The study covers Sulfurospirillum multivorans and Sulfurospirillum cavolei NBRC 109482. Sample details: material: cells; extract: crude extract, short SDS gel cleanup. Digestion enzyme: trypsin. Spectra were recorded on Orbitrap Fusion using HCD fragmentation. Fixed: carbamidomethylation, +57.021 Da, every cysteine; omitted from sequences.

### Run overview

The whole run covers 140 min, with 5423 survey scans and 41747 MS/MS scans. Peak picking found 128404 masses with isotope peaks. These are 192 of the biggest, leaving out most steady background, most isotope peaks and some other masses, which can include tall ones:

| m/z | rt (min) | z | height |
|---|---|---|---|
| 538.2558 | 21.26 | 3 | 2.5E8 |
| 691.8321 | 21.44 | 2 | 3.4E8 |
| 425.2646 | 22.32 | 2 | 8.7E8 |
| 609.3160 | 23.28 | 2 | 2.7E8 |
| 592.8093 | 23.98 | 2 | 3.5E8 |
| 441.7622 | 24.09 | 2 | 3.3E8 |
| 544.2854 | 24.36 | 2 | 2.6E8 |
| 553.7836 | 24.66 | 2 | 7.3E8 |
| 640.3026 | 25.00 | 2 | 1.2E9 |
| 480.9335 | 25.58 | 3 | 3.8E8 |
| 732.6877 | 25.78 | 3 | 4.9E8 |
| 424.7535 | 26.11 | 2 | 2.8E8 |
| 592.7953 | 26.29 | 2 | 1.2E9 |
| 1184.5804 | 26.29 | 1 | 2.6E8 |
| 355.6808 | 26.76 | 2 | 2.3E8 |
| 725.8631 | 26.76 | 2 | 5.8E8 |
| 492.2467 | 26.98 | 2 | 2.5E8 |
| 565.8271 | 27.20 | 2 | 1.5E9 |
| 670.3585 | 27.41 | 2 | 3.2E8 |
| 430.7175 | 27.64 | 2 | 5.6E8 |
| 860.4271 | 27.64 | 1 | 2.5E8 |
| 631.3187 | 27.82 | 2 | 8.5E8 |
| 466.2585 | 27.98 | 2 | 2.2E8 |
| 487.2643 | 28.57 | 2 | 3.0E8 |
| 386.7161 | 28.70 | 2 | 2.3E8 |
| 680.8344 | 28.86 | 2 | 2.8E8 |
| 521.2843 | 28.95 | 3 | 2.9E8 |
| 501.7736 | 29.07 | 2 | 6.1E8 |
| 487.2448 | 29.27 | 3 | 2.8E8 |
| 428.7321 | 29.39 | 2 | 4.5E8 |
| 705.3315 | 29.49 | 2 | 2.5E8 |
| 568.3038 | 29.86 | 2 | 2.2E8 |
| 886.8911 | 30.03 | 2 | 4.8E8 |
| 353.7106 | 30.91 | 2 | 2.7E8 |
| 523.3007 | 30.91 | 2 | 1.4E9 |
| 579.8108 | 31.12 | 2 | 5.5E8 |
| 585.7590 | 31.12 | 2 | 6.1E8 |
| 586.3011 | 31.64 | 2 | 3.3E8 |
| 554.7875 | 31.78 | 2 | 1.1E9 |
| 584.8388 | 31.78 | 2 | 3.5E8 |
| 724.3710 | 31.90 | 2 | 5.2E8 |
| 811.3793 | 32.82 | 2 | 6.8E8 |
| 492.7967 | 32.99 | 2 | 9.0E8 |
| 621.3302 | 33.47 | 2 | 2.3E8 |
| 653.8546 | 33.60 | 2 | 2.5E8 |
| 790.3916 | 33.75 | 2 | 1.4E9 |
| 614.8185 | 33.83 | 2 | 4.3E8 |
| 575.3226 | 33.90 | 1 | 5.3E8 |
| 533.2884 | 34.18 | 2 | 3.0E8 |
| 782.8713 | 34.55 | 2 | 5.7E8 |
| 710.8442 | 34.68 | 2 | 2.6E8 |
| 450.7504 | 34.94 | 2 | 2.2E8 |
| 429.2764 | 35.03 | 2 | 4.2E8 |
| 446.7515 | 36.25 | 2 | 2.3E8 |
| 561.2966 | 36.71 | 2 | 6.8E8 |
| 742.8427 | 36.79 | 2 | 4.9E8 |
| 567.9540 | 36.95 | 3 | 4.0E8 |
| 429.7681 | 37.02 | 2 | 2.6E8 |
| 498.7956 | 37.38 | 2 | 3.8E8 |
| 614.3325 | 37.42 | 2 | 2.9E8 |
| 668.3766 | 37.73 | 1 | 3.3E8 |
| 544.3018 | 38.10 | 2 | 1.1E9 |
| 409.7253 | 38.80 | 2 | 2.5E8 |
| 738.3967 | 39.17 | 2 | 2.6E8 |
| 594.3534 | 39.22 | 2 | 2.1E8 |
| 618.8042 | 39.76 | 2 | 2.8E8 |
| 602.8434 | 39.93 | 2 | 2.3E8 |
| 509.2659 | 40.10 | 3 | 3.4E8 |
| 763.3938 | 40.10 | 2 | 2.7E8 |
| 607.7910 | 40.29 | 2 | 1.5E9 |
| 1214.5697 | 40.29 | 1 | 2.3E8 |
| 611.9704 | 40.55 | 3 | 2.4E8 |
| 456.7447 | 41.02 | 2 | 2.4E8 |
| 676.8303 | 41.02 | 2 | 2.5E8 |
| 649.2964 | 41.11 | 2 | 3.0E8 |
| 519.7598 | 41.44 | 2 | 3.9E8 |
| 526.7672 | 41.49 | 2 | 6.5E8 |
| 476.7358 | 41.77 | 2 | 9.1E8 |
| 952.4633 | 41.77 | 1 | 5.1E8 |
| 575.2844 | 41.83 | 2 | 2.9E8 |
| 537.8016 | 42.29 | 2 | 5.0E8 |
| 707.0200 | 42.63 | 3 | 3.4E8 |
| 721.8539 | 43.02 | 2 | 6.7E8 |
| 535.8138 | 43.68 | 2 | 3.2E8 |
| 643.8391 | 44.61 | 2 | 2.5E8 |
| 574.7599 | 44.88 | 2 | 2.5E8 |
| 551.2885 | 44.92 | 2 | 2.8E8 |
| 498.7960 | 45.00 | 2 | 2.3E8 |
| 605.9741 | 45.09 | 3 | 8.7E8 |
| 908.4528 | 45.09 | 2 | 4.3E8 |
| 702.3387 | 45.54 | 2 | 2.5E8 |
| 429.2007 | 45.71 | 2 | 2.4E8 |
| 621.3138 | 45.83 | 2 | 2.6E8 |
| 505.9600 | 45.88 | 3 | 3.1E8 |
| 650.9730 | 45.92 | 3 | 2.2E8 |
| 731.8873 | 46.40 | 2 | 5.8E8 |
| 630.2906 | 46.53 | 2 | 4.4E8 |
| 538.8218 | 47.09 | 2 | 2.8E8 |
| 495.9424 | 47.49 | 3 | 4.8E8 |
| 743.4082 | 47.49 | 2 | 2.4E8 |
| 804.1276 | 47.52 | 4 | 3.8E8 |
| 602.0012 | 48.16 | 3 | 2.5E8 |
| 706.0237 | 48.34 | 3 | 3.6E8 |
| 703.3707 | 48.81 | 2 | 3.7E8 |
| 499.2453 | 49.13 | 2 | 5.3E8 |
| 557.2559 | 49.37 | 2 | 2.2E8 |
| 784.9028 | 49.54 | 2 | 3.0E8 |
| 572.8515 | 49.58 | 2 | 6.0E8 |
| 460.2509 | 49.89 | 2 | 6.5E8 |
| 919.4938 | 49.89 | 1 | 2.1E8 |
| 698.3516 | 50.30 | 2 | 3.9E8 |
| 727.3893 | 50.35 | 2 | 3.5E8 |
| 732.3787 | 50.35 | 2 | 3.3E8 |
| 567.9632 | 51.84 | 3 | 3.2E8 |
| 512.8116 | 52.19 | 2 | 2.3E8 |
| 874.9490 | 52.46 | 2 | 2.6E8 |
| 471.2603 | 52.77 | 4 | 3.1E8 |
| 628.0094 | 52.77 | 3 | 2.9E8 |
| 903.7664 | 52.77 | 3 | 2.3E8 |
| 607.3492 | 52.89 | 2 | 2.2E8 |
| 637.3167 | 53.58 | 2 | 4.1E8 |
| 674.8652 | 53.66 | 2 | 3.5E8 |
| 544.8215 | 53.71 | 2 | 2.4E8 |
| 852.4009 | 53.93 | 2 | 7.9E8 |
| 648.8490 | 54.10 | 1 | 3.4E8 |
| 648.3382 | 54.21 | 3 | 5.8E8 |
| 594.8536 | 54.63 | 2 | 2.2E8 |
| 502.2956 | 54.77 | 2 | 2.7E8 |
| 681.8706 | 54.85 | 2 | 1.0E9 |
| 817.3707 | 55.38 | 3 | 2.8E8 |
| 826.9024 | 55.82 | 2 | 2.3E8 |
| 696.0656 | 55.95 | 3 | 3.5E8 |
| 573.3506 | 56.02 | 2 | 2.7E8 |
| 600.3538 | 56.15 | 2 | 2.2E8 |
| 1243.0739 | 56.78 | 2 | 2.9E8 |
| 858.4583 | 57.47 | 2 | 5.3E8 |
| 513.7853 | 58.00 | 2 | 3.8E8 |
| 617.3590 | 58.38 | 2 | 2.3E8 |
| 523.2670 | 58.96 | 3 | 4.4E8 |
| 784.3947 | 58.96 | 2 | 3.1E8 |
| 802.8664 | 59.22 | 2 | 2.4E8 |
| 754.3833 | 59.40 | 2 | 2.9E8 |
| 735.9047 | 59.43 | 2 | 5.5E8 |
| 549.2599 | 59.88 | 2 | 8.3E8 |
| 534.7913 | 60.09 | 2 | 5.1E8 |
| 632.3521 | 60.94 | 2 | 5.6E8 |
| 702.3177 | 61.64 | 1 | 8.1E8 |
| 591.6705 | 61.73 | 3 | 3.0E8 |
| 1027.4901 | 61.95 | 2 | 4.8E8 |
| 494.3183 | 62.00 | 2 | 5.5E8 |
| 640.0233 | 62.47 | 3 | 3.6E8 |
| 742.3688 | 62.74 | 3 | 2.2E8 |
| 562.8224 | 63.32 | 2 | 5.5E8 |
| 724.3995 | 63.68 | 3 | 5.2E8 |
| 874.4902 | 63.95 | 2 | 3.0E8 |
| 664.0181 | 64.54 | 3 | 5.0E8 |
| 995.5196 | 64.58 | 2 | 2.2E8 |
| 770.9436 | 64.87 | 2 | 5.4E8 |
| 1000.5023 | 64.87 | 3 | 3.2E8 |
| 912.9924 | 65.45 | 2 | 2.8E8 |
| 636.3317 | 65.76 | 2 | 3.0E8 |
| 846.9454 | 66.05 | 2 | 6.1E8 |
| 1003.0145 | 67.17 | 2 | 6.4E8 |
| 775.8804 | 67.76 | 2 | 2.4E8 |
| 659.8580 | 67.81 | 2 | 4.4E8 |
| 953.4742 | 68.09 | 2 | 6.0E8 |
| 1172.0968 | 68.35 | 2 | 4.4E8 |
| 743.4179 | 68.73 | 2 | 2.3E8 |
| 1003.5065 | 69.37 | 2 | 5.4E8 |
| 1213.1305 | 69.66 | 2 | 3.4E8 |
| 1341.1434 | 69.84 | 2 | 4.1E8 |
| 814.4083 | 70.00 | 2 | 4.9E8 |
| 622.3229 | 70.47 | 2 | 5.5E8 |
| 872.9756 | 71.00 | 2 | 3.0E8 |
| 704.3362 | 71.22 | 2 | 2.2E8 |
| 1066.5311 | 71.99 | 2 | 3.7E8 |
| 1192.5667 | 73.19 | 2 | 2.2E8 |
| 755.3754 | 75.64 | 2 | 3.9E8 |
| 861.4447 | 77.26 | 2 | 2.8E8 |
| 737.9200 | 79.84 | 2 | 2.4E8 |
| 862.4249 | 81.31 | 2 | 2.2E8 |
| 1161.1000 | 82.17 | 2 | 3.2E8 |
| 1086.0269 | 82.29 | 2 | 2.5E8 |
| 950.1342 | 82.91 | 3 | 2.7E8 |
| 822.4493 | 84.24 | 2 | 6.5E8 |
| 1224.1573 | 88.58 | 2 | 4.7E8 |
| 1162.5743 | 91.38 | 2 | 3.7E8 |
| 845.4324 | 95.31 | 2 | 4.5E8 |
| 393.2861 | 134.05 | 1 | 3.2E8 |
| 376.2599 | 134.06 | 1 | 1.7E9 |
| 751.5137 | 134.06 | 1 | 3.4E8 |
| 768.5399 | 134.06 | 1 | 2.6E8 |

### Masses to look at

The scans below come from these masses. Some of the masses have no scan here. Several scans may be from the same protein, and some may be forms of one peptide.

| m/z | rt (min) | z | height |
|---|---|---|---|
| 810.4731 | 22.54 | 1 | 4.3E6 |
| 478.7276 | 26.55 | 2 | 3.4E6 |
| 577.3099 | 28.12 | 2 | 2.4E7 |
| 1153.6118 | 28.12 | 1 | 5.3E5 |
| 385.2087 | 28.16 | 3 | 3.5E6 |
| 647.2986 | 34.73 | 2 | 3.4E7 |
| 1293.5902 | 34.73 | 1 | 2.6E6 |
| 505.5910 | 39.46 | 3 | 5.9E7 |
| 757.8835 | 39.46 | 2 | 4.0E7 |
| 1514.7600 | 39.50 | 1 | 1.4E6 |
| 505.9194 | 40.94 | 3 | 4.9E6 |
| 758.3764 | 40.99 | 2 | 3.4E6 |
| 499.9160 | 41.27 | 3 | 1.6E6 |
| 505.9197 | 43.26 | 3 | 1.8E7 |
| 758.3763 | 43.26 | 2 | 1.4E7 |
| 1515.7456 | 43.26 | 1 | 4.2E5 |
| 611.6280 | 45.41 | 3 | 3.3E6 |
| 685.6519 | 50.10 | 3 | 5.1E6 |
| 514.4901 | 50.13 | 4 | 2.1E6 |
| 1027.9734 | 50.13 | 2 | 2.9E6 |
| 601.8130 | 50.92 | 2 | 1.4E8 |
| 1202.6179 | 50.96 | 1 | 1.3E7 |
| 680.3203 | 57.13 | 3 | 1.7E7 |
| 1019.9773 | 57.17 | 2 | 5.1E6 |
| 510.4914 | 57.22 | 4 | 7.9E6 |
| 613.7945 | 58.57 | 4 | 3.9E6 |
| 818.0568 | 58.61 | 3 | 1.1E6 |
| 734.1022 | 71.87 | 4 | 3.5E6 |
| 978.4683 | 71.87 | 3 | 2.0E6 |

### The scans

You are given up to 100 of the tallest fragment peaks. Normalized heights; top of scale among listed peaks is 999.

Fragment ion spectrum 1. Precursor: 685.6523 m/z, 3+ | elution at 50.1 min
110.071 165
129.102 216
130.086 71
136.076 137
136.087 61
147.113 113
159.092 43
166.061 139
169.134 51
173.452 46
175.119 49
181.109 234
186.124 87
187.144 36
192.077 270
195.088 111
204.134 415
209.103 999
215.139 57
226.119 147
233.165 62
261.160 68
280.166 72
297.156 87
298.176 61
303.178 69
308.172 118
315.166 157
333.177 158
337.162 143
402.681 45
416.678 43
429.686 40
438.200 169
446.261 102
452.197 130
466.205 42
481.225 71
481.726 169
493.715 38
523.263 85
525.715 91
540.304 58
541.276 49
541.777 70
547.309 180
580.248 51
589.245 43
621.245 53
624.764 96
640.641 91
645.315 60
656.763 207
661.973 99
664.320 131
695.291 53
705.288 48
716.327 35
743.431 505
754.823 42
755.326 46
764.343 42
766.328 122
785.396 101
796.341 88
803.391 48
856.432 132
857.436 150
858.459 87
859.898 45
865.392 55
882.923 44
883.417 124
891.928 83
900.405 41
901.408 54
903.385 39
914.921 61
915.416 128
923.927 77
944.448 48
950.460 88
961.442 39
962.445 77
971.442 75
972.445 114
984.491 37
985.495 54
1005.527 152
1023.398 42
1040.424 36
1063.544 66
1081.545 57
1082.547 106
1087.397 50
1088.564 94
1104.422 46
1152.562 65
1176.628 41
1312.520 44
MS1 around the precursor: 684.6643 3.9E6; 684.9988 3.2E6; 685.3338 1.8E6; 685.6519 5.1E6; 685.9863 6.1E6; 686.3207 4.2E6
Candidates:
- AHQENWHM[+15.9949]FDPVTLEGK, probability 0.99
From: Formate dehydrogenase, catalytic subunit alpha FdhA (fdhA3, A0AA86AQU3)
Annotation:
Imm-H 110.071
y1-H2O 129.102
y1-NH3 130.086
y1 147.113
Imm-W 159.092
a2 181.109
y2-H2O 186.124
int. TL-CO 187.144
y2 204.134
b2 209.103
int. TL 215.139
int. PVT-H2O 280.166
int. PVT 298.176
y3-H2O 315.166
y3 333.177
b3 337.162
y4 446.261
b7++ 452.197
b4 466.205
b8++ 525.715
int. PVTLE 540.304
y5 547.309
b5 580.248
y11++ 645.315
b10++ 656.763
y16+++ 661.973
precursor-CH4SO+++ 664.320
b11++ 705.288
y7 743.431
b12++ 754.823
b12++ isotope 755.326
b6 766.328
b13-H2O++ 796.341
y8 858.459
y14++ 859.898
y15-CH4SO++ 891.928
b7 903.385
y15-H2O++ 914.921
y15-NH3++ 915.416
y15++ 923.927
y9 1005.527
y10-CH4SO 1088.564
y10 1152.562
b10 1312.520

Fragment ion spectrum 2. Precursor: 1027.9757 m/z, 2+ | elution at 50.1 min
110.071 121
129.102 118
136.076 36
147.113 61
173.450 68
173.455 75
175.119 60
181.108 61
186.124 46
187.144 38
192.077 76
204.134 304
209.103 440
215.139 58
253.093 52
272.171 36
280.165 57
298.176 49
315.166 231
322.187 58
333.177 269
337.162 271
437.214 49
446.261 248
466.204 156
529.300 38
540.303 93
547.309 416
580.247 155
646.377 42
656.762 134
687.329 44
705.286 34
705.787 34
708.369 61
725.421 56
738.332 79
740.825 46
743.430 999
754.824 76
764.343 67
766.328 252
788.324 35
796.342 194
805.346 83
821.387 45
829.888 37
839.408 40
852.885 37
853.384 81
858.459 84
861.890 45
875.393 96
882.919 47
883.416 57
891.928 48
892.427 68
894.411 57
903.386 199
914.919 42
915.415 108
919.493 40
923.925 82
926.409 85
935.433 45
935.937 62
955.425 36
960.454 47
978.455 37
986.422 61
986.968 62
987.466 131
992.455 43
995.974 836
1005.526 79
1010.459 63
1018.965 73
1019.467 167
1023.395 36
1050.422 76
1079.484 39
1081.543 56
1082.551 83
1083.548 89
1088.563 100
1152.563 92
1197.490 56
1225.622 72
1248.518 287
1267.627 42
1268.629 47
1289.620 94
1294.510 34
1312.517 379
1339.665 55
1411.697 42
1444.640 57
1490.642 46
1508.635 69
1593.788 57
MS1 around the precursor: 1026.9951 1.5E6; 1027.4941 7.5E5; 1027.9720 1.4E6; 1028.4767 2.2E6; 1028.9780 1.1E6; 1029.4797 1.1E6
The same neutral mass as scan 1, at another charge and at about the same time. The peaks in common include scan 1's y3, y4, y5, y7, y8, y9, y10 and y15++.
Candidates:
- AHQENWHM[+15.9949]FDPVTLEGK, probability 0.99
From: Formate dehydrogenase, catalytic subunit alpha FdhA (fdhA3, A0AA86AQU3)
Annotation:
Imm-H 110.071
y1-H2O 129.102
y1 147.113
a2 181.108
y2-H2O 186.124
int. TL-CO 187.144
y2 204.134
b2 209.103
int. TL 215.139
int. PVT-H2O 280.165
int. PVT 298.176
y3-H2O 315.166
y3 333.177
b3 337.162
y4 446.261
b4 466.204
y5-H2O 529.300
int. PVTLE 540.303
y5 547.309
b5 580.247
y6 646.377
b10++ 656.762
b11++ 705.286
b11++ isotope 705.787
y7-H2O 725.421
a6 738.332
y7 743.430
b12++ 754.824
b6 766.328
b13-H2O++ 796.342
b13++ 805.346
b14-H2O++ 852.885
y8 858.459
b14++ 861.890
a7 875.393
y15-CH4SO++ 891.928
y15-CH4SO++ isotope 892.427
b7 903.386
y15-H2O++ 914.919
y15-NH3++ 915.415
y15++ 923.925
b15++ 926.409
y16-CH4SO++ 960.454
b8-CH4SO 986.422
y16++ 992.455
precursor-CH4SO++ 995.974
y9 1005.526
precursor-H2O++ 1018.965
precursor-NH3++ 1019.467
b8 1050.422
y10-CH4SO 1088.563
y10 1152.563
b9 1197.490
y11-CH4SO 1225.622
b10-CH4SO 1248.518
y11 1289.620
b10-H2O 1294.510
b10 1312.517
y12-CH4SO 1411.697
b12-CH4SO 1444.640
b12 1508.635

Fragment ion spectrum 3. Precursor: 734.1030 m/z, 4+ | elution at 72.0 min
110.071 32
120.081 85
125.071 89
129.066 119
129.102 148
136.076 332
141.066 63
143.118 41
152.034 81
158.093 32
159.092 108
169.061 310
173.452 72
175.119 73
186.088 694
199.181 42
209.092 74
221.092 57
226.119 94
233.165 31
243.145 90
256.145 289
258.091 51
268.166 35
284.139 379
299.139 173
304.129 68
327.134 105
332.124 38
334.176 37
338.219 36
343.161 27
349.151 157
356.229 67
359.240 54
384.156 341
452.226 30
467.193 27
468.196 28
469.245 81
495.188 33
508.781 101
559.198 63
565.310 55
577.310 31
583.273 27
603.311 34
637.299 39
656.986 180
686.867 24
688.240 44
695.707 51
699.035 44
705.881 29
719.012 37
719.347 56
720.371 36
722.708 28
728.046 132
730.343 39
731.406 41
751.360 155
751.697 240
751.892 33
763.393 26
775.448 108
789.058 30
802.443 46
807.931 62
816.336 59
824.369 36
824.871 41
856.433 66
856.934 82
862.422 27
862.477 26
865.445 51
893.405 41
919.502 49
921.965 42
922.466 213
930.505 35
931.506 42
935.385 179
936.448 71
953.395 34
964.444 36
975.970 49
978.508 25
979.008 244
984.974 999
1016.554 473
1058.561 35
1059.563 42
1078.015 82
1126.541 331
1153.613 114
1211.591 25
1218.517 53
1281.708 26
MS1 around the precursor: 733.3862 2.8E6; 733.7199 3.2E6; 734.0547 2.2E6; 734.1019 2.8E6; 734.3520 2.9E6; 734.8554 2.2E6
Candidates:
- GQYYGLPWPCWDEKHPGSPILYNR, probability 0.99
From: Formate dehydrogenase, catalytic subunit alpha FdhA (fdhA3, A0AA86AQU3)
Annotation:
Imm-H 110.071
Imm-Y 136.076
a2 158.093
Imm-W 159.092
b2-NH3 169.061
y1 175.119
b2 186.088
int. YG 221.092
int. PW-CO 256.145
int. PC 258.091
int. GLP 268.166
int. PW 284.139
int. YY-CO 299.139
int. YY 327.134
b3-NH3 332.124
int. YGL 334.176
b3 349.151
int. YYG 384.156
y3 452.226
b4-NH3 495.188
y9++ 508.781
int. PCWD 559.198
y4 565.310
y10++ 577.310
y16+++ 656.986
int. PCWDE 688.240
y12++ 705.881
y17+++ 719.012
y17+++ isotope 719.347
y18+++ 751.360
y18+++ isotope 751.697
y13++ 763.393
y6 775.448
y19+++ 789.058
int. PCWDEK 816.336
y14++ 856.433
y14++ isotope 856.934
y21+++ 862.422
y7 862.477
y8 919.502
y15++ 936.448
y16-H2O++ 975.970
y16++ 984.974
y9 1016.554
y17++ 1078.015
y18++ 1126.541
y10 1153.613
y20++ 1211.591
y11 1281.708

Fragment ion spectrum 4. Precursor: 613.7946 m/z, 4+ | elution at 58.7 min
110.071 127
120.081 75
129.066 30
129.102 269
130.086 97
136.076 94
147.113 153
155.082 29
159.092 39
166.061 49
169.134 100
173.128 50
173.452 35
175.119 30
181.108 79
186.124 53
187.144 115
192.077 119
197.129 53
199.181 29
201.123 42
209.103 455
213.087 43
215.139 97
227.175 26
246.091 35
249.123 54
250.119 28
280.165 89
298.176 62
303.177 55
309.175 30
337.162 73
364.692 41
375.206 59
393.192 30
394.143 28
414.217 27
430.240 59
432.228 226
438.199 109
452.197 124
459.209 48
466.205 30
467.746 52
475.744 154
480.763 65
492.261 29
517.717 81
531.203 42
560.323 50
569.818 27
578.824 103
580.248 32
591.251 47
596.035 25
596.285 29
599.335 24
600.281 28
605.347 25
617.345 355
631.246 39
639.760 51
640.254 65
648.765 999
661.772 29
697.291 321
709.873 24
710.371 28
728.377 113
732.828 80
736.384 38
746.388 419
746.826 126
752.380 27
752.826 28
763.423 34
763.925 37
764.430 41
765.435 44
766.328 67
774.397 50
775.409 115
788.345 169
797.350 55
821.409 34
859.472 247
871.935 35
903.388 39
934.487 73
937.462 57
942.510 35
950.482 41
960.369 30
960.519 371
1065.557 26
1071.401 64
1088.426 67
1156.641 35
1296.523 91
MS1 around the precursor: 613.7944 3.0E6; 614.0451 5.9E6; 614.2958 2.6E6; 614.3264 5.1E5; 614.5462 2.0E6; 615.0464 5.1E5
Against scan 2, this peptide measures about 397.21 Da heavier. The peaks in common include scan 2's b2, b3, b4, b5, b6, b7 and y1.
Candidates:
- AHQENWHMFDPVTLEGKGPMK, probability 0.99
From: Formate dehydrogenase, catalytic subunit alpha FdhA (fdhA3, A0AA86AQU3)
Annotation:
Imm-H 110.071
Imm-F 120.081
y1-H2O 129.102
y1-NH3 130.086
y1 147.113
int. GP 155.082
Imm-W 159.092
int. PV-CO 169.134
int. VT-CO 173.128
a2 181.108
int. GK 186.124
int. TL-CO 187.144
int. PV 197.129
int. VT 201.123
b2 209.103
int. DP 213.087
int. TL 215.139
int. PVT-H2O 280.165
int. PVT 298.176
y6++ 309.175
b3 337.162
y7-H2O++ 364.692
y3 375.206
int. MFD 394.143
y4-H2O 414.217
y8++ 430.240
y4 432.228
b7++ 452.197
b4 466.205
y9++ 480.763
b8++ 517.717
int. HMFD 531.203
y5 560.323
y11-H2O++ 569.818
y11++ 578.824
b5 580.248
b9++ 591.251
y20++++ 596.035
y20++++ isotope 596.285
y6 617.345
b10-H2O++ 639.760
b10-NH3++ 640.254
b10++ 648.765
b11++ 697.291
y13++ 709.873
y13++ isotope 710.371
y7-H2O 728.377
y7 746.388
b12++ 746.826
b6 766.328
b13-H2O++ 788.345
b13++ 797.350
y8 859.472
b7 903.388
y9-H2O 942.510
y9 960.519
y11 1156.641
b10 1296.523

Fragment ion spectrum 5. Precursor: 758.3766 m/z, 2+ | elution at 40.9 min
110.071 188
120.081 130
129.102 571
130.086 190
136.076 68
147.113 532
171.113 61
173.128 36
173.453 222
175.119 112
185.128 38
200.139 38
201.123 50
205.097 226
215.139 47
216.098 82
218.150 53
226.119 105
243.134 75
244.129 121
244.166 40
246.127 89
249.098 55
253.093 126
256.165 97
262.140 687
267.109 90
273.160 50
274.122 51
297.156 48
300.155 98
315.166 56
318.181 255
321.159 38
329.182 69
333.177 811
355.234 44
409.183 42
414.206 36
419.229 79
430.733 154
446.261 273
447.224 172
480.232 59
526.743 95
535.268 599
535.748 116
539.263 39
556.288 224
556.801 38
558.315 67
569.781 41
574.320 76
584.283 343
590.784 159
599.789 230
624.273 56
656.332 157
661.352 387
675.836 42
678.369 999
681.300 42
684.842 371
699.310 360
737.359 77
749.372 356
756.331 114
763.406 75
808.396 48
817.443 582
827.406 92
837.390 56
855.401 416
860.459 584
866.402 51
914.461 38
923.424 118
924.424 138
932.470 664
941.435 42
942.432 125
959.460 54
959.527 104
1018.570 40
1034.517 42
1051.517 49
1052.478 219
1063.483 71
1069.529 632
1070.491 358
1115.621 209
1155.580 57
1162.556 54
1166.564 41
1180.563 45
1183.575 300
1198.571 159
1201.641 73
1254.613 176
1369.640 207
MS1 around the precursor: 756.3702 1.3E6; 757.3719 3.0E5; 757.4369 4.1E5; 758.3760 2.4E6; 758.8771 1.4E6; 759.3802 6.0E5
Candidates:
- FGLEHN[+0.9840]GVSQIADK, probability 0.99
From: Formate dehydrogenase, catalytic subunit alpha FdhA (fdhA3, A0AA86AQU3)
Annotation:
Imm-H 110.071
Imm-F 120.081
y1-H2O 129.102
y1-NH3 130.086
y1 147.113
int. GL 171.113
int. IA 185.128
b2 205.097
int. LE-CO 215.139
int. SQ 216.098
int. LE 243.134
y2-H2O 244.129
int. EH-H2O 249.098
int. HN[+0.9840] 253.093
y2 262.140
int. EH 267.109
int. GLE 300.155
y3-H2O 315.166
b3 318.181
int. SQI 329.182
y3 333.177
int. HN[+0.9840]GV 409.183
a4 419.229
y4 446.261
b4 447.224
b10-H2O++ 526.743
y10++ 535.268
b10++ 535.748
a5 556.288
y5 574.320
b5 584.283
y11-H2O++ 590.784
y11++ 599.789
y12++ 656.332
y6 661.352
y13-H2O++ 675.836
b6-H2O 681.300
y13++ 684.842
b6 699.310
precursor-H2O++ 749.372
b7 756.331
y8 817.443
a8 827.406
b8-H2O 837.390
b8 855.401
y9-H2O 914.461
b9-H2O 924.424
y9 932.470
b9 942.432
y10-H2O 1051.517
b10-H2O 1052.478
y10 1069.529
b10 1070.491
a11 1155.580
y11-H2O 1180.563
b11 1183.575
y11 1198.571
b12 1254.613
b13 1369.640

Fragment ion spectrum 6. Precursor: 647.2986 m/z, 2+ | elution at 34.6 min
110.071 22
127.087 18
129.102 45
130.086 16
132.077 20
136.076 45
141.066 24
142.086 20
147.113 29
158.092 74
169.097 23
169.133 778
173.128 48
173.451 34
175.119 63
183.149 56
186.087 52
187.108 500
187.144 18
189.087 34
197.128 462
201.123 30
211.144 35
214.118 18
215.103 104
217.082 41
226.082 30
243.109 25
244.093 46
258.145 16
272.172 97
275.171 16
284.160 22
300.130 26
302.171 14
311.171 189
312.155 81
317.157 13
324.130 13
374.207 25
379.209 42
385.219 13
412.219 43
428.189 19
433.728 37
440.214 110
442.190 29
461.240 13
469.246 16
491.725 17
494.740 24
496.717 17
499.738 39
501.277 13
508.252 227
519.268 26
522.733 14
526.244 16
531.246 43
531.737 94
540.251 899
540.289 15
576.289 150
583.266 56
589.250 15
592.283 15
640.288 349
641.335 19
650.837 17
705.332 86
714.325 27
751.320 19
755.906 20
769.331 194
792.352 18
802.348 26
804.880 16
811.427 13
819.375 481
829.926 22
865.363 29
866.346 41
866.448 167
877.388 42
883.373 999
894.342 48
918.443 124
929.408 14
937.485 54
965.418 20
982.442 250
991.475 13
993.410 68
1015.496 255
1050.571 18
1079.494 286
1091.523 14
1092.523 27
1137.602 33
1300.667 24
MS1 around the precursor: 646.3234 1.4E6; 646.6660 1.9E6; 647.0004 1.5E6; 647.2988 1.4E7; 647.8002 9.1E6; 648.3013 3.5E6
Candidates:
- DVPVNEGGM[+15.9949]GFR, probability 0.99
From: Formate dehydrogenase, catalytic subunit alpha FdhA (fdhA3, A0AA86AQU3)
Annotation:
y1-NH3 158.092
int. VP-CO 169.133
y1 175.119
a2 187.108
int. VP 197.128
int. VN 214.118
b2 215.103
int. NE-H2O 226.082
int. NE 244.093
a3 284.160
int. PVN 311.171
b3 312.155
y3 379.209
int. PVNE 440.214
y8++ 442.190
y9++ 491.725
y10-CH4SO++ 508.252
y5-CH4SO 519.268
y4 526.244
y10-H2O++ 531.246
y10-NH3++ 531.737
y10++ 540.251
y6-CH4SO 576.289
y5 583.266
y6 640.288
y7-CH4SO 705.332
b8-NH3 751.320
y7 769.331
y8-CH4SO 819.375
y8-H2O 865.363
y8-NH3 866.346
y8 883.373
y9-CH4SO 918.443
y9-NH3 965.418
y9 982.442
y10-CH4SO 1015.496
y10 1079.494

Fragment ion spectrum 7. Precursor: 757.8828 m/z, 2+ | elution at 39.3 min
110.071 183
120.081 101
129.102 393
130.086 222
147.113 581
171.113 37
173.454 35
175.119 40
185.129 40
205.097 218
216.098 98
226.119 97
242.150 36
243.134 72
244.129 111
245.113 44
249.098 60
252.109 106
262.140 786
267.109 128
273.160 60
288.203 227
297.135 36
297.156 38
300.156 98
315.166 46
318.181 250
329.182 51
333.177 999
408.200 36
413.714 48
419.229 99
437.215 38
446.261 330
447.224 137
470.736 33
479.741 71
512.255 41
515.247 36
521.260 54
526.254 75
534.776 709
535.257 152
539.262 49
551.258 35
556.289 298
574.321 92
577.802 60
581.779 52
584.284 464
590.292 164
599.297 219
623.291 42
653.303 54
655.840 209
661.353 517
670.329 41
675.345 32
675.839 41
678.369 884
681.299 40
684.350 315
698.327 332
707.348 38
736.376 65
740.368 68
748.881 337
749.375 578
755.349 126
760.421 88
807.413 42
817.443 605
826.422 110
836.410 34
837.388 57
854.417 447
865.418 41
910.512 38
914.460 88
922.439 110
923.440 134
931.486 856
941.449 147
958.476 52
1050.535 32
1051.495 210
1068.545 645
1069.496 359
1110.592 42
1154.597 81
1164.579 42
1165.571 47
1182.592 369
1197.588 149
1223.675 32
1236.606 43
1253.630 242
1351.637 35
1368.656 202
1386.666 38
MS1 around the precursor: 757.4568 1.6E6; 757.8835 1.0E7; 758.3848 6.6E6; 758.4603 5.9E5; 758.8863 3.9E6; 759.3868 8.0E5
Compared with scan 5, this peptide measures about 0.99 Da lighter. Shared peaks include scan 5's b5, y1, y2, y3, y4, y5, y6 and y8. Moved by the same mass, divided by the ion's charge: scan 5's b6 to 698.327, b7 to 755.349, b8 to 854.417, b9 to 941.449, b10++ to 535.257.
Candidates:
- FGLEHNGVSQIADK, probability 0.99
From: Formate dehydrogenase, catalytic subunit alpha FdhA (fdhA3, A0AA86AQU3)
Annotation:
Imm-H 110.071
Imm-F 120.081
y1-H2O 129.102
y1-NH3 130.086
y1 147.113
int. GL 171.113
int. IA 185.129
b2 205.097
int. SQ 216.098
int. QI 242.150
int. LE 243.134
y2-H2O 244.129
y2-NH3 245.113
int. EH-H2O 249.098
int. HN 252.109
y2 262.140
int. EH 267.109
int. GLE 300.156
y3-H2O 315.166
b3 318.181
int. SQI 329.182
y3 333.177
int. HNGV 408.200
a4 419.229
int. GLEH 437.215
y4 446.261
b4 447.224
b10-H2O++ 526.254
y10++ 534.776
b10++ 535.257
a5 556.289
y5 574.321
b5 584.284
y11-H2O++ 590.292
y11++ 599.297
y12++ 655.840
y6 661.353
a6 670.329
y13-H2O++ 675.345
y13-NH3++ 675.839
b6-NH3 681.299
y13++ 684.350
b6 698.327
precursor-H2O++ 748.881
precursor-NH3++ 749.375
b7 755.349
y7 760.421
y8 817.443
a8 826.422
b8-H2O 836.410
b8-NH3 837.388
b8 854.417
y9-NH3 914.460
b9-H2O 923.440
y9 931.486
b9 941.449
y10-H2O 1050.535
b10-H2O 1051.495
y10 1068.545
a11 1154.597
b11-H2O 1164.579
b11-NH3 1165.571
b11 1182.592
y11 1197.588
b12-NH3 1236.606
b12 1253.630
b13-NH3 1351.637
b13 1368.656

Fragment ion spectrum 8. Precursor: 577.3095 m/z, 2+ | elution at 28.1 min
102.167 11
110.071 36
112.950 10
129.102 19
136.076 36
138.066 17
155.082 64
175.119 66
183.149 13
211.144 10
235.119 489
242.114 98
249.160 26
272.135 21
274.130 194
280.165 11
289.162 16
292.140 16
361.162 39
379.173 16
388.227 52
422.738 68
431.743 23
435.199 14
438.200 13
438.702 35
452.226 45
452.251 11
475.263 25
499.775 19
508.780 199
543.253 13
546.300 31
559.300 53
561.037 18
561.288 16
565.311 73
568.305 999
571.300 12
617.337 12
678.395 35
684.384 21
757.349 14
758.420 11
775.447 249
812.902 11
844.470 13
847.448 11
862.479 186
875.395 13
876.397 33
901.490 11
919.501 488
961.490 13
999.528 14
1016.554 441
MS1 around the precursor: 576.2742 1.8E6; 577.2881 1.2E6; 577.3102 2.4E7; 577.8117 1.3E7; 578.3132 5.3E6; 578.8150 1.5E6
Against scan 3, this peptide measures about 1779.78 Da lighter. Recurring here: that scan's y1, y3, y4, y6, y7, y8, y9 and y9++.
Candidates:
- HPGSPILYNR, probability 0.99
From: Formate dehydrogenase, catalytic subunit alpha FdhA (fdhA3, A0AA86AQU3)
Annotation:
Imm-H 110.071
Imm-Y 136.076
int. PG 155.082
y1 175.119
int. PI-CO 183.149
int. PI 211.144
b2 235.119
int. PGS 242.114
y2-NH3 272.135
b3-H2O 274.130
y2 289.162
b3 292.140
b4-H2O 361.162
b4 379.173
y6++ 388.227
y7-H2O++ 422.738
y7++ 431.743
y3-NH3 435.199
y3 452.226
int. PGSPI 452.251
y9-H2O++ 499.775
y9++ 508.780
y4 565.311
precursor-H2O++ 568.305
b6-H2O 571.300
y5 678.395
b7-H2O 684.384
y6-NH3 758.420
y6 775.447
y7-H2O 844.470
b8-H2O 847.448
y7 862.479
y8-H2O 901.490
y8 919.501
b9-H2O 961.490
y9-NH3 999.528
y9 1016.554

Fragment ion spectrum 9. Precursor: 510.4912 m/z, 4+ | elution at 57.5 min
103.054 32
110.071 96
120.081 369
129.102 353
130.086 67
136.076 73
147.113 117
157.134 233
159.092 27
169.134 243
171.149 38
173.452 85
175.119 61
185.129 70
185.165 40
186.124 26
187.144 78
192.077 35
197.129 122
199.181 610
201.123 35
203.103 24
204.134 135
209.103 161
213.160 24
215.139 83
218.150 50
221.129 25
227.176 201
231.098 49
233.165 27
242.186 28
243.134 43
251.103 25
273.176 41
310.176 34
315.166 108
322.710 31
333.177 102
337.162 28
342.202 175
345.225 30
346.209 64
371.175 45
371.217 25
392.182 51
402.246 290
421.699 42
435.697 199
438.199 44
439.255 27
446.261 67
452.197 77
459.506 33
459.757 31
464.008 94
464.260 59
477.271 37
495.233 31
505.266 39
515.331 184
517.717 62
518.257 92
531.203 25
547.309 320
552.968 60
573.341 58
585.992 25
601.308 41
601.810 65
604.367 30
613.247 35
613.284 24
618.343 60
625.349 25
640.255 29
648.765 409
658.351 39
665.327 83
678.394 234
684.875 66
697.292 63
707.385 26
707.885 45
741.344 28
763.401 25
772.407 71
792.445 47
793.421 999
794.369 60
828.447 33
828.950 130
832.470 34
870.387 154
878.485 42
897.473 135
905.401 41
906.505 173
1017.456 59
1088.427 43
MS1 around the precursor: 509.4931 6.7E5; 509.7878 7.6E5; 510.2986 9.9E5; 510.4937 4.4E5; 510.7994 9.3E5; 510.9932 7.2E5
Relative to scan 1, this peptide measures about 16.00 Da lighter. The peaks in common include scan 1's b2, b3, b7++, y1, y2, y3, y4 and y5. Moved by the same mass, divided by the ion's charge: that scan's b8++ to 517.717, b10++ to 648.765, b11++ to 697.292.
Candidates:
- AHQENWHMFDPVTLEGK, probability 0.99
From: Formate dehydrogenase, catalytic subunit alpha FdhA (fdhA3, A0AA86AQU3)
Annotation:
Imm-H 110.071
Imm-F 120.081
y1-H2O 129.102
y1-NH3 130.086
y1 147.113
Imm-W 159.092
y2-H2O 186.124
y2 204.134
b2 209.103
y3-H2O 315.166
y3 333.177
b3 337.162
y4 446.261
b7++ 452.197
b8++ 517.717
int. HMFD 531.203
y5 547.309
b10-NH3++ 640.255
b10++ 648.765
b11++ 697.292

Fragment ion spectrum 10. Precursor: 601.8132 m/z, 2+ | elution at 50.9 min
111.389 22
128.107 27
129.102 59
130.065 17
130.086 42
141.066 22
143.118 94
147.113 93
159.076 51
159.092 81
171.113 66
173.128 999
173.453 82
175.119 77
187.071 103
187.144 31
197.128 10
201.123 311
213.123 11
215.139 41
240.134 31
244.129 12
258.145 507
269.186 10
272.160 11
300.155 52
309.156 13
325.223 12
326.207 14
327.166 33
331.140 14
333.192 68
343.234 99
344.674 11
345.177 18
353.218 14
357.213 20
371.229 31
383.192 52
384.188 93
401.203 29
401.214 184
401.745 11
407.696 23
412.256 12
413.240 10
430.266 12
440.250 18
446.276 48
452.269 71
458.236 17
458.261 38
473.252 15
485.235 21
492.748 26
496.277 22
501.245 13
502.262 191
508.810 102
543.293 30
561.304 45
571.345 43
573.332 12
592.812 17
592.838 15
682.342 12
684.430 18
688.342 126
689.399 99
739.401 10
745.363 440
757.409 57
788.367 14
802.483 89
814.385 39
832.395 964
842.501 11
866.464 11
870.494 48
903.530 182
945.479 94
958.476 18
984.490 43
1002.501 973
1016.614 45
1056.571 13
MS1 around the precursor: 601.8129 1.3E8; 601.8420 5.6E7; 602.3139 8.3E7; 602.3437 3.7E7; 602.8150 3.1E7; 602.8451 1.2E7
Candidates:
- SIGLSGWTPER, probability 0.99
From: Formate dehydrogenase, catalytic subunit alpha FdhA (fdhA3, A0AA86AQU3)
Annotation:
int. IG-CO 143.118
Imm-W 159.092
int. IG 171.113
a2 173.128
y1 175.119
b2 201.123
b3-H2O 240.134
b3 258.145
int. SGW 331.140
a4 343.234
y5++ 344.674
b4-H2O 353.218
b4 371.229
y3-NH3 384.188
y3 401.214
y7-H2O++ 407.696
a5 430.266
b5-H2O 440.250
b5 458.261
y4-NH3 485.235
y9-H2O++ 492.748
y4 502.262
precursor-H2O++ 592.812
y5 688.342
y6 745.363
y7-H2O 814.385
y7 832.395
y8 945.479
y9-H2O 984.490
y9 1002.501
Apparently also in the isolation window: GEITIKDIWK, 2+, precursor 601.84. Ions: y1 147.113, b2 187.071, b3 300.155, y2 333.192, b4 401.203, y3 446.276, y4 561.304, y5 689.399, b7 757.409, y6 802.483, b8 870.494, y7 903.530, y8 1016.614, b9 1056.571

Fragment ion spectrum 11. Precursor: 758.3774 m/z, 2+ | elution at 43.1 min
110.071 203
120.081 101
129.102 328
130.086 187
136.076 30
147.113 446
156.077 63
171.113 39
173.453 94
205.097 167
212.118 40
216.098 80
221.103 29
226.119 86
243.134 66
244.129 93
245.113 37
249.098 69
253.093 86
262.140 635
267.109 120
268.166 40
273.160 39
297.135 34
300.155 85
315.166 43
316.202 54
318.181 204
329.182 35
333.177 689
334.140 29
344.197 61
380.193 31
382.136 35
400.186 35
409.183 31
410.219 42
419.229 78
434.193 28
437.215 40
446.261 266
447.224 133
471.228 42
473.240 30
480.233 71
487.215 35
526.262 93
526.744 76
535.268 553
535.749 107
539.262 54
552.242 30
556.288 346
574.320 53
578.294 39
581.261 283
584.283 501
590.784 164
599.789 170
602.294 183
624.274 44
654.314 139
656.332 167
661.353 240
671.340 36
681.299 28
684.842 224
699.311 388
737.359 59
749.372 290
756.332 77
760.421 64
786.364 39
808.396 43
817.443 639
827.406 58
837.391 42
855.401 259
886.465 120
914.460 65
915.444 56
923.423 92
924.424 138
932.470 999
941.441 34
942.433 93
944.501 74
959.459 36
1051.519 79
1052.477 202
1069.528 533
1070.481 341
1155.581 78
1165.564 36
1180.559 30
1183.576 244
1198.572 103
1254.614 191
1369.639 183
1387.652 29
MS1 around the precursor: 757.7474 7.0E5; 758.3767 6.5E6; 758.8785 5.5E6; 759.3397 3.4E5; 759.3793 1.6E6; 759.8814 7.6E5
Same precursor as scan 5, but 2 min later. Shared peaks include scan 5's y8, y9, y10, y10++, y11, y11++, y12++ and y13++.
Candidates:
- FGLEHN[+0.9840]GVSQIADK, probability 0.99
From: Formate dehydrogenase, catalytic subunit alpha FdhA (fdhA3, A0AA86AQU3)
Annotation:
Imm-H 110.071
Imm-F 120.081
y1-H2O 129.102
y1-NH3 130.086
y1 147.113
int. GL 171.113
b2 205.097
int. SQ 216.098
int. LE 243.134
y2-H2O 244.129
y2-NH3 245.113
int. EH-H2O 249.098
int. HN[+0.9840] 253.093
y2 262.140
int. EH 267.109
int. GLE 300.155
y3-H2O 315.166
b3 318.181
int. SQI 329.182
y3 333.177
int. LEH 380.193
int. EHN[+0.9840] 382.136
int. HN[+0.9840]GV 409.183
a4 419.229
int. GLEH 437.215
y4 446.261
b4 447.224
y10-H2O++ 526.262
b10-H2O++ 526.744
y10++ 535.268
b10++ 535.749
a5 556.288
y5 574.320
b5 584.283
y11-H2O++ 590.784
y11++ 599.789
y12++ 656.332
y6 661.353
b6-H2O 681.299
y13++ 684.842
b6 699.311
precursor-H2O++ 749.372
b7 756.332
y7 760.421
y8 817.443
a8 827.406
b8-H2O 837.391
b8 855.401
y9-H2O 914.460
y9-NH3 915.444
b9-H2O 924.424
y9 932.470
b9 942.433
y10-H2O 1051.519
b10-H2O 1052.477
y10 1069.528
a11 1155.581
b11-H2O 1165.564
y11-H2O 1180.559
b11 1183.576
y11 1198.572
b12 1254.614
b13 1369.639

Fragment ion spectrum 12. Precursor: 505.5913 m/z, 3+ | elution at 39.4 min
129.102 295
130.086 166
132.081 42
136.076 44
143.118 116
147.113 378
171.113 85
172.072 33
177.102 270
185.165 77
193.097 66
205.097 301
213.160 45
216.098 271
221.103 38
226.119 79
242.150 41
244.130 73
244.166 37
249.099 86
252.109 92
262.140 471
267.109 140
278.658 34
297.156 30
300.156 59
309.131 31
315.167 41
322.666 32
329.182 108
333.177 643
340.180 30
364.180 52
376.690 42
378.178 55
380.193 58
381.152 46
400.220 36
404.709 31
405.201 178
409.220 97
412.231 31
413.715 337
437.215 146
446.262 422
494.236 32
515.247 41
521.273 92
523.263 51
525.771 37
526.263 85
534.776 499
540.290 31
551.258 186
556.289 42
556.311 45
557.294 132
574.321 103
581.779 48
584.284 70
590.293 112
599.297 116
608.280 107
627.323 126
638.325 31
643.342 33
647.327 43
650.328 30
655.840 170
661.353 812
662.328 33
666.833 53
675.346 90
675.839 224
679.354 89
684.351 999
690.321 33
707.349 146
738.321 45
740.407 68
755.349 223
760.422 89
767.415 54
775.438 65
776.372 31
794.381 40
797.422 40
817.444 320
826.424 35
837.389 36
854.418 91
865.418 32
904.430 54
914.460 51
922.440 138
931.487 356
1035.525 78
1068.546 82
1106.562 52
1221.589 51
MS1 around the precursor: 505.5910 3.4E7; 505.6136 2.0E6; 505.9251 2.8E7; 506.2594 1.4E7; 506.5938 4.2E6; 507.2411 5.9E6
Same neutral mass as scan 7, in a different charge state and at about the same time. Recurring here: that scan's y7, y8, y9, y10, y10++, y11++, y12++ and y13++.
Candidates:
- FGLEHNGVSQIADK, probability 0.99
From: Formate dehydrogenase, catalytic subunit alpha FdhA (fdhA3, A0AA86AQU3)
Annotation:
y1-H2O 129.102
y1-NH3 130.086
int. GL-CO 143.118
y1 147.113
int. GL 171.113
int. NG 172.072
a2 177.102
b2 205.097
int. SQ 216.098
int. QI 242.150
y2-H2O 244.130
int. EH-H2O 249.099
int. HN 252.109
y2 262.140
int. EH 267.109
y5-H2O++ 278.658
int. GLE 300.156
int. HNG 309.131
y3-H2O 315.167
y6-NH3++ 322.666
int. SQI 329.182
y3 333.177
b7++ 378.178
int. LEH 380.193
int. EHN 381.152
y8-H2O++ 400.220
int. GLEH 437.215
y4 446.262
int. LEHN 494.236
y10-H2O++ 525.771
y10-NH3++ 526.263
y10++ 534.776
a5 556.289
y5-H2O 556.311
y5-NH3 557.294
y5 574.321
b5 584.284
y11-H2O++ 590.293
y11++ 599.297
b12++ 627.323
y6-H2O 643.342
y12-NH3++ 647.327
y12++ 655.840
y6 661.353
y13-H2O++ 675.346
y13++ 684.351
b7-NH3 738.321
b7 755.349
y7 760.422
y8 817.444
a8 826.424
b8-NH3 837.389
b8 854.418
y9-NH3 914.460
y9 931.487
y10 1068.546

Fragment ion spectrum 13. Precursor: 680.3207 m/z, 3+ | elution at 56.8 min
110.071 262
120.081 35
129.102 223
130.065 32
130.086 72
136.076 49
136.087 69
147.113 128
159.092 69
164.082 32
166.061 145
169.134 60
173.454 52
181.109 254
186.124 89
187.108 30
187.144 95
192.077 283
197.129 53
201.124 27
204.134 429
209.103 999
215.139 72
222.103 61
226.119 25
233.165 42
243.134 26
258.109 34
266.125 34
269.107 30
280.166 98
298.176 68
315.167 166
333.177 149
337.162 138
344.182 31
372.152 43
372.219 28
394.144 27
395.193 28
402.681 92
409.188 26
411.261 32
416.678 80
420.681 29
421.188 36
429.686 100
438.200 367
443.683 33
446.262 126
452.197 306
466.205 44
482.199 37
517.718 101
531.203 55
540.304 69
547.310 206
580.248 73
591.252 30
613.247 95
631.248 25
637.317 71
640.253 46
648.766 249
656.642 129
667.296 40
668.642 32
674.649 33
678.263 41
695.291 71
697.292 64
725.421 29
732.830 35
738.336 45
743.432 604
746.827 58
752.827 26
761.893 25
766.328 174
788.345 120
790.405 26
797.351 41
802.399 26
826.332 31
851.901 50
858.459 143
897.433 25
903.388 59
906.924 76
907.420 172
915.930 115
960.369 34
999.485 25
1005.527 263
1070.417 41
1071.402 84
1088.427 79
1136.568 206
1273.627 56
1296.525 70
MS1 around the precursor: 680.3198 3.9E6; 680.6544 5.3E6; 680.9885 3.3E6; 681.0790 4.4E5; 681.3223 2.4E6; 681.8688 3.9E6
The same neutral mass as scan 9, at another charge. Shared peaks include scan 9's b8++, b10++, b11++, y1, y2, y3, y4 and y5.
Candidates:
- AHQENWHMFDPVTLEGK, probability 0.99
From: Formate dehydrogenase, catalytic subunit alpha FdhA (fdhA3, A0AA86AQU3)
Annotation:
Imm-H 110.071
Imm-F 120.081
y1-H2O 129.102
y1-NH3 130.086
y1 147.113
Imm-W 159.092
int. PV-CO 169.134
a2 181.109
y2-H2O 186.124
y2-NH3 187.108
int. TL-CO 187.144
int. PV 197.129
int. VT 201.124
y2 204.134
b2 209.103
int. TL 215.139
int. LE 243.134
int. QE 258.109
int. HQ 266.125
int. HM 269.107
int. PVT-H2O 280.166
int. PVT 298.176
y3-H2O 315.167
y3 333.177
b3 337.162
int. TLE 344.182
int. QEN 372.152
y7++ 372.219
int. MFD 394.144
int. PVTL 411.261
b7-NH3++ 443.683
y4 446.262
b7++ 452.197
b4 466.205
b8++ 517.718
int. HMFD 531.203
int. PVTLE 540.304
y5 547.310
b5 580.248
b9++ 591.252
y11++ 637.317
b10-NH3++ 640.253
b10++ 648.766
y16+++ 656.642
precursor-NH3+++ 674.649
b11++ 697.292
y7-H2O 725.421
a6 738.336
y7 743.432
b12++ 746.827
b6 766.328
b13-H2O++ 788.345
b13++ 797.351
y14++ 851.901
y8 858.459
b7 903.388
y15-H2O++ 906.924
y15-NH3++ 907.420
y15++ 915.930
y9 1005.527
y10 1136.568
y11 1273.627
b10 1296.525

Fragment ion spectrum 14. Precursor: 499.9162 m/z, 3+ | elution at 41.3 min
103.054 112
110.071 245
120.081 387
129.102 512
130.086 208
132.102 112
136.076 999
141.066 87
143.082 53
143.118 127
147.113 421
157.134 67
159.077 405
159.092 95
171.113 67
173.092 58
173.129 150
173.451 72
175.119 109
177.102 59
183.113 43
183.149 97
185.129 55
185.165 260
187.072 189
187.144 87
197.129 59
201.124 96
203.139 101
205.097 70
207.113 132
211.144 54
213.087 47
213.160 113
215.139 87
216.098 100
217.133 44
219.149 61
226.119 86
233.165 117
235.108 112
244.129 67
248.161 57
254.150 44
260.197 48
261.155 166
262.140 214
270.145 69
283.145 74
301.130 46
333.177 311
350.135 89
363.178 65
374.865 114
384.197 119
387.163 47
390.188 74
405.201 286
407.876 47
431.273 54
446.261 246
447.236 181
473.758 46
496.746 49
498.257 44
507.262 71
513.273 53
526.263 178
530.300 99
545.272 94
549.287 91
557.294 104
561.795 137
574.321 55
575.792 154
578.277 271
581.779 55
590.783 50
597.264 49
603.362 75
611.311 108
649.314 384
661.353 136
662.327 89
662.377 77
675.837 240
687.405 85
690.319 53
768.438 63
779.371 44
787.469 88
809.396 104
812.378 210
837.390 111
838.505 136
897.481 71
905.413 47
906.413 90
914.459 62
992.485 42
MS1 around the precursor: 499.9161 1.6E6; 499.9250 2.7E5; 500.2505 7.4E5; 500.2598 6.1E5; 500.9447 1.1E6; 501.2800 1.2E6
Against scan 7, the neutral mass is about 17.02 Da lighter. The peaks in common include that scan's b2, y1, y2, y3, y4, y5 and y6. Shifted by that mass, divided by the ion's charge: that scan's b8 to 837.390, y9 to 914.459, y10++ to 526.263, y11++ to 590.783, y13++ to 675.837.
Candidates:
- FGLEHN[-17.0265]GVSQIADK, probability 0.70
From: Formate dehydrogenase, catalytic subunit alpha FdhA (fdhA3, A0AA86AQU3), if the peptide is right
Annotation:
Imm-H 110.071
Imm-F 120.081
y1-H2O 129.102
y1-NH3 130.086
y1 147.113
a2 177.102
b2 205.097
y2-H2O 244.129
y2 262.140
y3 333.177
y4 446.261
y10++ 526.263
y5-NH3 557.294
y5 574.321
y11-H2O++ 581.779
y11++ 590.783
y6 661.353
y13++ 675.837
a8 809.396
b8 837.390
b9-H2O 906.413
y9 914.459

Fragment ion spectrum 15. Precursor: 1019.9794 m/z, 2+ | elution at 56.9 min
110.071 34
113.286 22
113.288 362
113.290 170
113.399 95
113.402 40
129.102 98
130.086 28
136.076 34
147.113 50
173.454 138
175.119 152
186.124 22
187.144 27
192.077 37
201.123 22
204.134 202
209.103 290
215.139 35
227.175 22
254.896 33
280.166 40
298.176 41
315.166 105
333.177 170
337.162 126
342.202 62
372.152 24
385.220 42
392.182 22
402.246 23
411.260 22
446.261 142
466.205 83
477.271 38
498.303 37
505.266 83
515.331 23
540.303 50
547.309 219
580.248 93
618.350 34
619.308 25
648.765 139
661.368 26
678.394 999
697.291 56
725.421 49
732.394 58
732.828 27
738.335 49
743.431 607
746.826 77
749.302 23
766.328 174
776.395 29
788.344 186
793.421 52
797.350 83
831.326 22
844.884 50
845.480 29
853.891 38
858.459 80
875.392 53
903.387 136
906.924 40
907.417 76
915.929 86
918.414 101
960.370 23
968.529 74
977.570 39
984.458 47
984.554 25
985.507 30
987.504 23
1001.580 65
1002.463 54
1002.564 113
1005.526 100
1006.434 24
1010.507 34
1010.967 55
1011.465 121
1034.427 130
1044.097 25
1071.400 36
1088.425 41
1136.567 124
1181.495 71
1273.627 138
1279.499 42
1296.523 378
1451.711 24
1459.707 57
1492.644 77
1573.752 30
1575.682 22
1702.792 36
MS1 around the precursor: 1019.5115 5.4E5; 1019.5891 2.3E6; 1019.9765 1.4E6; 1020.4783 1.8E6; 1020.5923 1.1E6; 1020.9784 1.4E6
The same neutral mass as scan 13, at another charge and at about the same time. Recurring here: scan 13's y4, y5, y7, y8, y9, y10, y11 and y15++.
Candidates:
- AHQENWHMFDPVTLEGK, probability 0.99
From: Formate dehydrogenase, catalytic subunit alpha FdhA (fdhA3, A0AA86AQU3)
Annotation:
Imm-H 110.071
y1-H2O 129.102
y1-NH3 130.086
y1 147.113
y2-H2O 186.124
int. TL-CO 187.144
int. VT 201.123
y2 204.134
b2 209.103
int. TL 215.139
int. PVT-H2O 280.166
int. PVT 298.176
y3-H2O 315.166
y3 333.177
b3 337.162
int. QEN 372.152
int. PVTL 411.260
y4 446.261
b4 466.205
int. PVTLE 540.303
y5 547.309
b5 580.248
b10++ 648.765
b11++ 697.291
y7-H2O 725.421
a6 738.335
y7 743.431
b12++ 746.826
b6-NH3 749.302
b6 766.328
b13-H2O++ 788.344
b13++ 797.350
b14-H2O++ 844.884
b14++ 853.891
y8 858.459
a7 875.392
b7 903.387
y15-H2O++ 906.924
y15-NH3++ 907.417
y15++ 915.929
b15++ 918.414
y16++ 984.458
y9 1005.526
a8 1006.434
precursor-H2O++ 1010.967
precursor-NH3++ 1011.465
b8 1034.427
y10 1136.567
b9 1181.495
y11 1273.627
b10-NH3 1279.499
b10 1296.523
y12 1459.707
b12 1492.644
y13 1573.752
b13-H2O 1575.682
y14 1702.792

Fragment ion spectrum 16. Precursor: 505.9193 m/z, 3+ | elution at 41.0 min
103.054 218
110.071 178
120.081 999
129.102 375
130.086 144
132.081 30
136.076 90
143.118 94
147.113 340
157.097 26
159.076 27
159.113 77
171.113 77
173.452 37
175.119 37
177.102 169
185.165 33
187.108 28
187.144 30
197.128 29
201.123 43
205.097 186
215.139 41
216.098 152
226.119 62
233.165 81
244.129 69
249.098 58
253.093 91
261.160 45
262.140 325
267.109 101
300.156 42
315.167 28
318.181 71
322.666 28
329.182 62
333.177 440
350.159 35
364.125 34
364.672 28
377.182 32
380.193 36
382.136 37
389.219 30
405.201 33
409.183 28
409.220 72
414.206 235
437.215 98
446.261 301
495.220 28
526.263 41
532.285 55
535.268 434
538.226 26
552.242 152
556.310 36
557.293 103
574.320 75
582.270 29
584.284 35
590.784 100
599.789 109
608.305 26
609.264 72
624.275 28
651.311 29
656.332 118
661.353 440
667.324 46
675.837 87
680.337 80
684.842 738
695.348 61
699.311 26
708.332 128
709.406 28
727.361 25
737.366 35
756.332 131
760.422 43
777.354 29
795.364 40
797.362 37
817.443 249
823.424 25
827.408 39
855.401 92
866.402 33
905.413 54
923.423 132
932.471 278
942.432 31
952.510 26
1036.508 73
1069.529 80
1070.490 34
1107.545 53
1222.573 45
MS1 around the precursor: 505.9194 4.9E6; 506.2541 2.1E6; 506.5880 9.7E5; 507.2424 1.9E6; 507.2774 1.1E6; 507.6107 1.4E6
Same neutral mass as scan 5, in a different charge state and at about the same time. The peaks in common include that scan's y6, y8, y9, y10, y10++, y11++, y12++ and y13++.
Candidates:
- FGLEHN[+0.9840]GVSQIADK, probability 0.99
From: Formate dehydrogenase, catalytic subunit alpha FdhA (fdhA3, A0AA86AQU3)
Annotation:
Imm-H 110.071
Imm-F 120.081
y1-H2O 129.102
y1-NH3 130.086
int. GL-CO 143.118
y1 147.113
int. GV 157.097
int. VS-CO 159.113
int. GL 171.113
a2 177.102
int. VS 187.108
b2 205.097
int. SQ 216.098
y2-H2O 244.129
int. EH-H2O 249.098
int. HN[+0.9840] 253.093
y2 262.140
int. EH 267.109
int. GLE 300.156
y3-H2O 315.167
b3 318.181
y6-NH3++ 322.666
int. SQI 329.182
y3 333.177
b6++ 350.159
int. EHN[+0.9840]-H2O 364.125
int. LEH 380.193
int. EHN[+0.9840] 382.136
int. HN[+0.9840]GV 409.183
int. GLEH 437.215
y4 446.261
int. LEHN[+0.9840] 495.220
y10-H2O++ 526.263
y10++ 535.268
y5-H2O 556.310
y5-NH3 557.293
y5 574.320
b5 584.284
y11-H2O++ 590.784
y11++ 599.789
y12++ 656.332
y6 661.353
y13-H2O++ 675.837
y13++ 684.842
b6 699.311
b7 756.332
y7 760.422
y8 817.443
a8 827.408
b8 855.401
y9 932.471
b9 942.432
y10 1069.529
b10 1070.490

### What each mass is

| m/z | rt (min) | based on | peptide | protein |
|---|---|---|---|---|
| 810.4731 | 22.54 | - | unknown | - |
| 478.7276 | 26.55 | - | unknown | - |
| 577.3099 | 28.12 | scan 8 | HPGSPILYNR | fdhA3 |
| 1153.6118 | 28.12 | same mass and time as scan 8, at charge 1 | HPGSPILYNR | fdhA3 |
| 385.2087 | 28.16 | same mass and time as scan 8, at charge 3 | HPGSPILYNR | fdhA3 |
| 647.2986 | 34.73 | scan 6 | DVPVNEGGM[+15.9949]GFR | fdhA3 |
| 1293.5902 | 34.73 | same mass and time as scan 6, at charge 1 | DVPVNEGGM[+15.9949]GFR | fdhA3 |
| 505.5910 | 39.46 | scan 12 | FGLEHNGVSQIADK | fdhA3 |
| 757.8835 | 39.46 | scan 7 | FGLEHNGVSQIADK | fdhA3 |
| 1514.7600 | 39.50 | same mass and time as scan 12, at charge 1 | FGLEHNGVSQIADK | fdhA3 |
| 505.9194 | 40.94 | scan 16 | FGLEHN[+0.9840]GVSQIADK | fdhA3 |
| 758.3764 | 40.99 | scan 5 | FGLEHN[+0.9840]GVSQIADK | fdhA3 |
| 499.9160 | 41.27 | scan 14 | FGLEHN[-17.0265]GVSQIADK (uncertain) | fdhA3, if the peptide is right |
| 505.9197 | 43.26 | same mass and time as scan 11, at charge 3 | FGLEHN[+0.9840]GVSQIADK | fdhA3 |
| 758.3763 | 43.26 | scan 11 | FGLEHN[+0.9840]GVSQIADK | fdhA3 |
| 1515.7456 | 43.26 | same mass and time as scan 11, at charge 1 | FGLEHN[+0.9840]GVSQIADK | fdhA3 |
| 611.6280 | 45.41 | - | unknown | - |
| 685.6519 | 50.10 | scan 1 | AHQENWHM[+15.9949]FDPVTLEGK | fdhA3 |
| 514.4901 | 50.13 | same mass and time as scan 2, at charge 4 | AHQENWHM[+15.9949]FDPVTLEGK | fdhA3 |
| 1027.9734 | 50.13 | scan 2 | AHQENWHM[+15.9949]FDPVTLEGK | fdhA3 |
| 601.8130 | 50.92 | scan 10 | SIGLSGWTPER | fdhA3 |
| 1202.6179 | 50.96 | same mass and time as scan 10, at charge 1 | SIGLSGWTPER | fdhA3 |
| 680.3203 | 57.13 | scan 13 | AHQENWHMFDPVTLEGK | fdhA3 |
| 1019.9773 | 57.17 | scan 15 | AHQENWHMFDPVTLEGK | fdhA3 |
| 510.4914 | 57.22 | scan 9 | AHQENWHMFDPVTLEGK | fdhA3 |
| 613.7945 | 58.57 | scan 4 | AHQENWHMFDPVTLEGKGPMK | fdhA3 |
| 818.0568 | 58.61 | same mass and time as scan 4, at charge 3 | AHQENWHMFDPVTLEGKGPMK | fdhA3 |
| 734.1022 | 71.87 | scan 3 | GQYYGLPWPCWDEKHPGSPILYNR | fdhA3 |
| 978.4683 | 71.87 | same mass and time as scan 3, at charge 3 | GQYYGLPWPCWDEKHPGSPILYNR | fdhA3 |

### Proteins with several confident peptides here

- Scans 1, 2, 3, 4, 5, 6, 7, 8, 9, 10, 11, 12, 13, 15 and 16: 7 peptides of Formate dehydrogenase, catalytic subunit alpha FdhA (fdhA3, A0AA86AQU3). These scans cover residues 600-610, 613-669 and 672-685 of its 945 residues. Scan 14 may belong here too.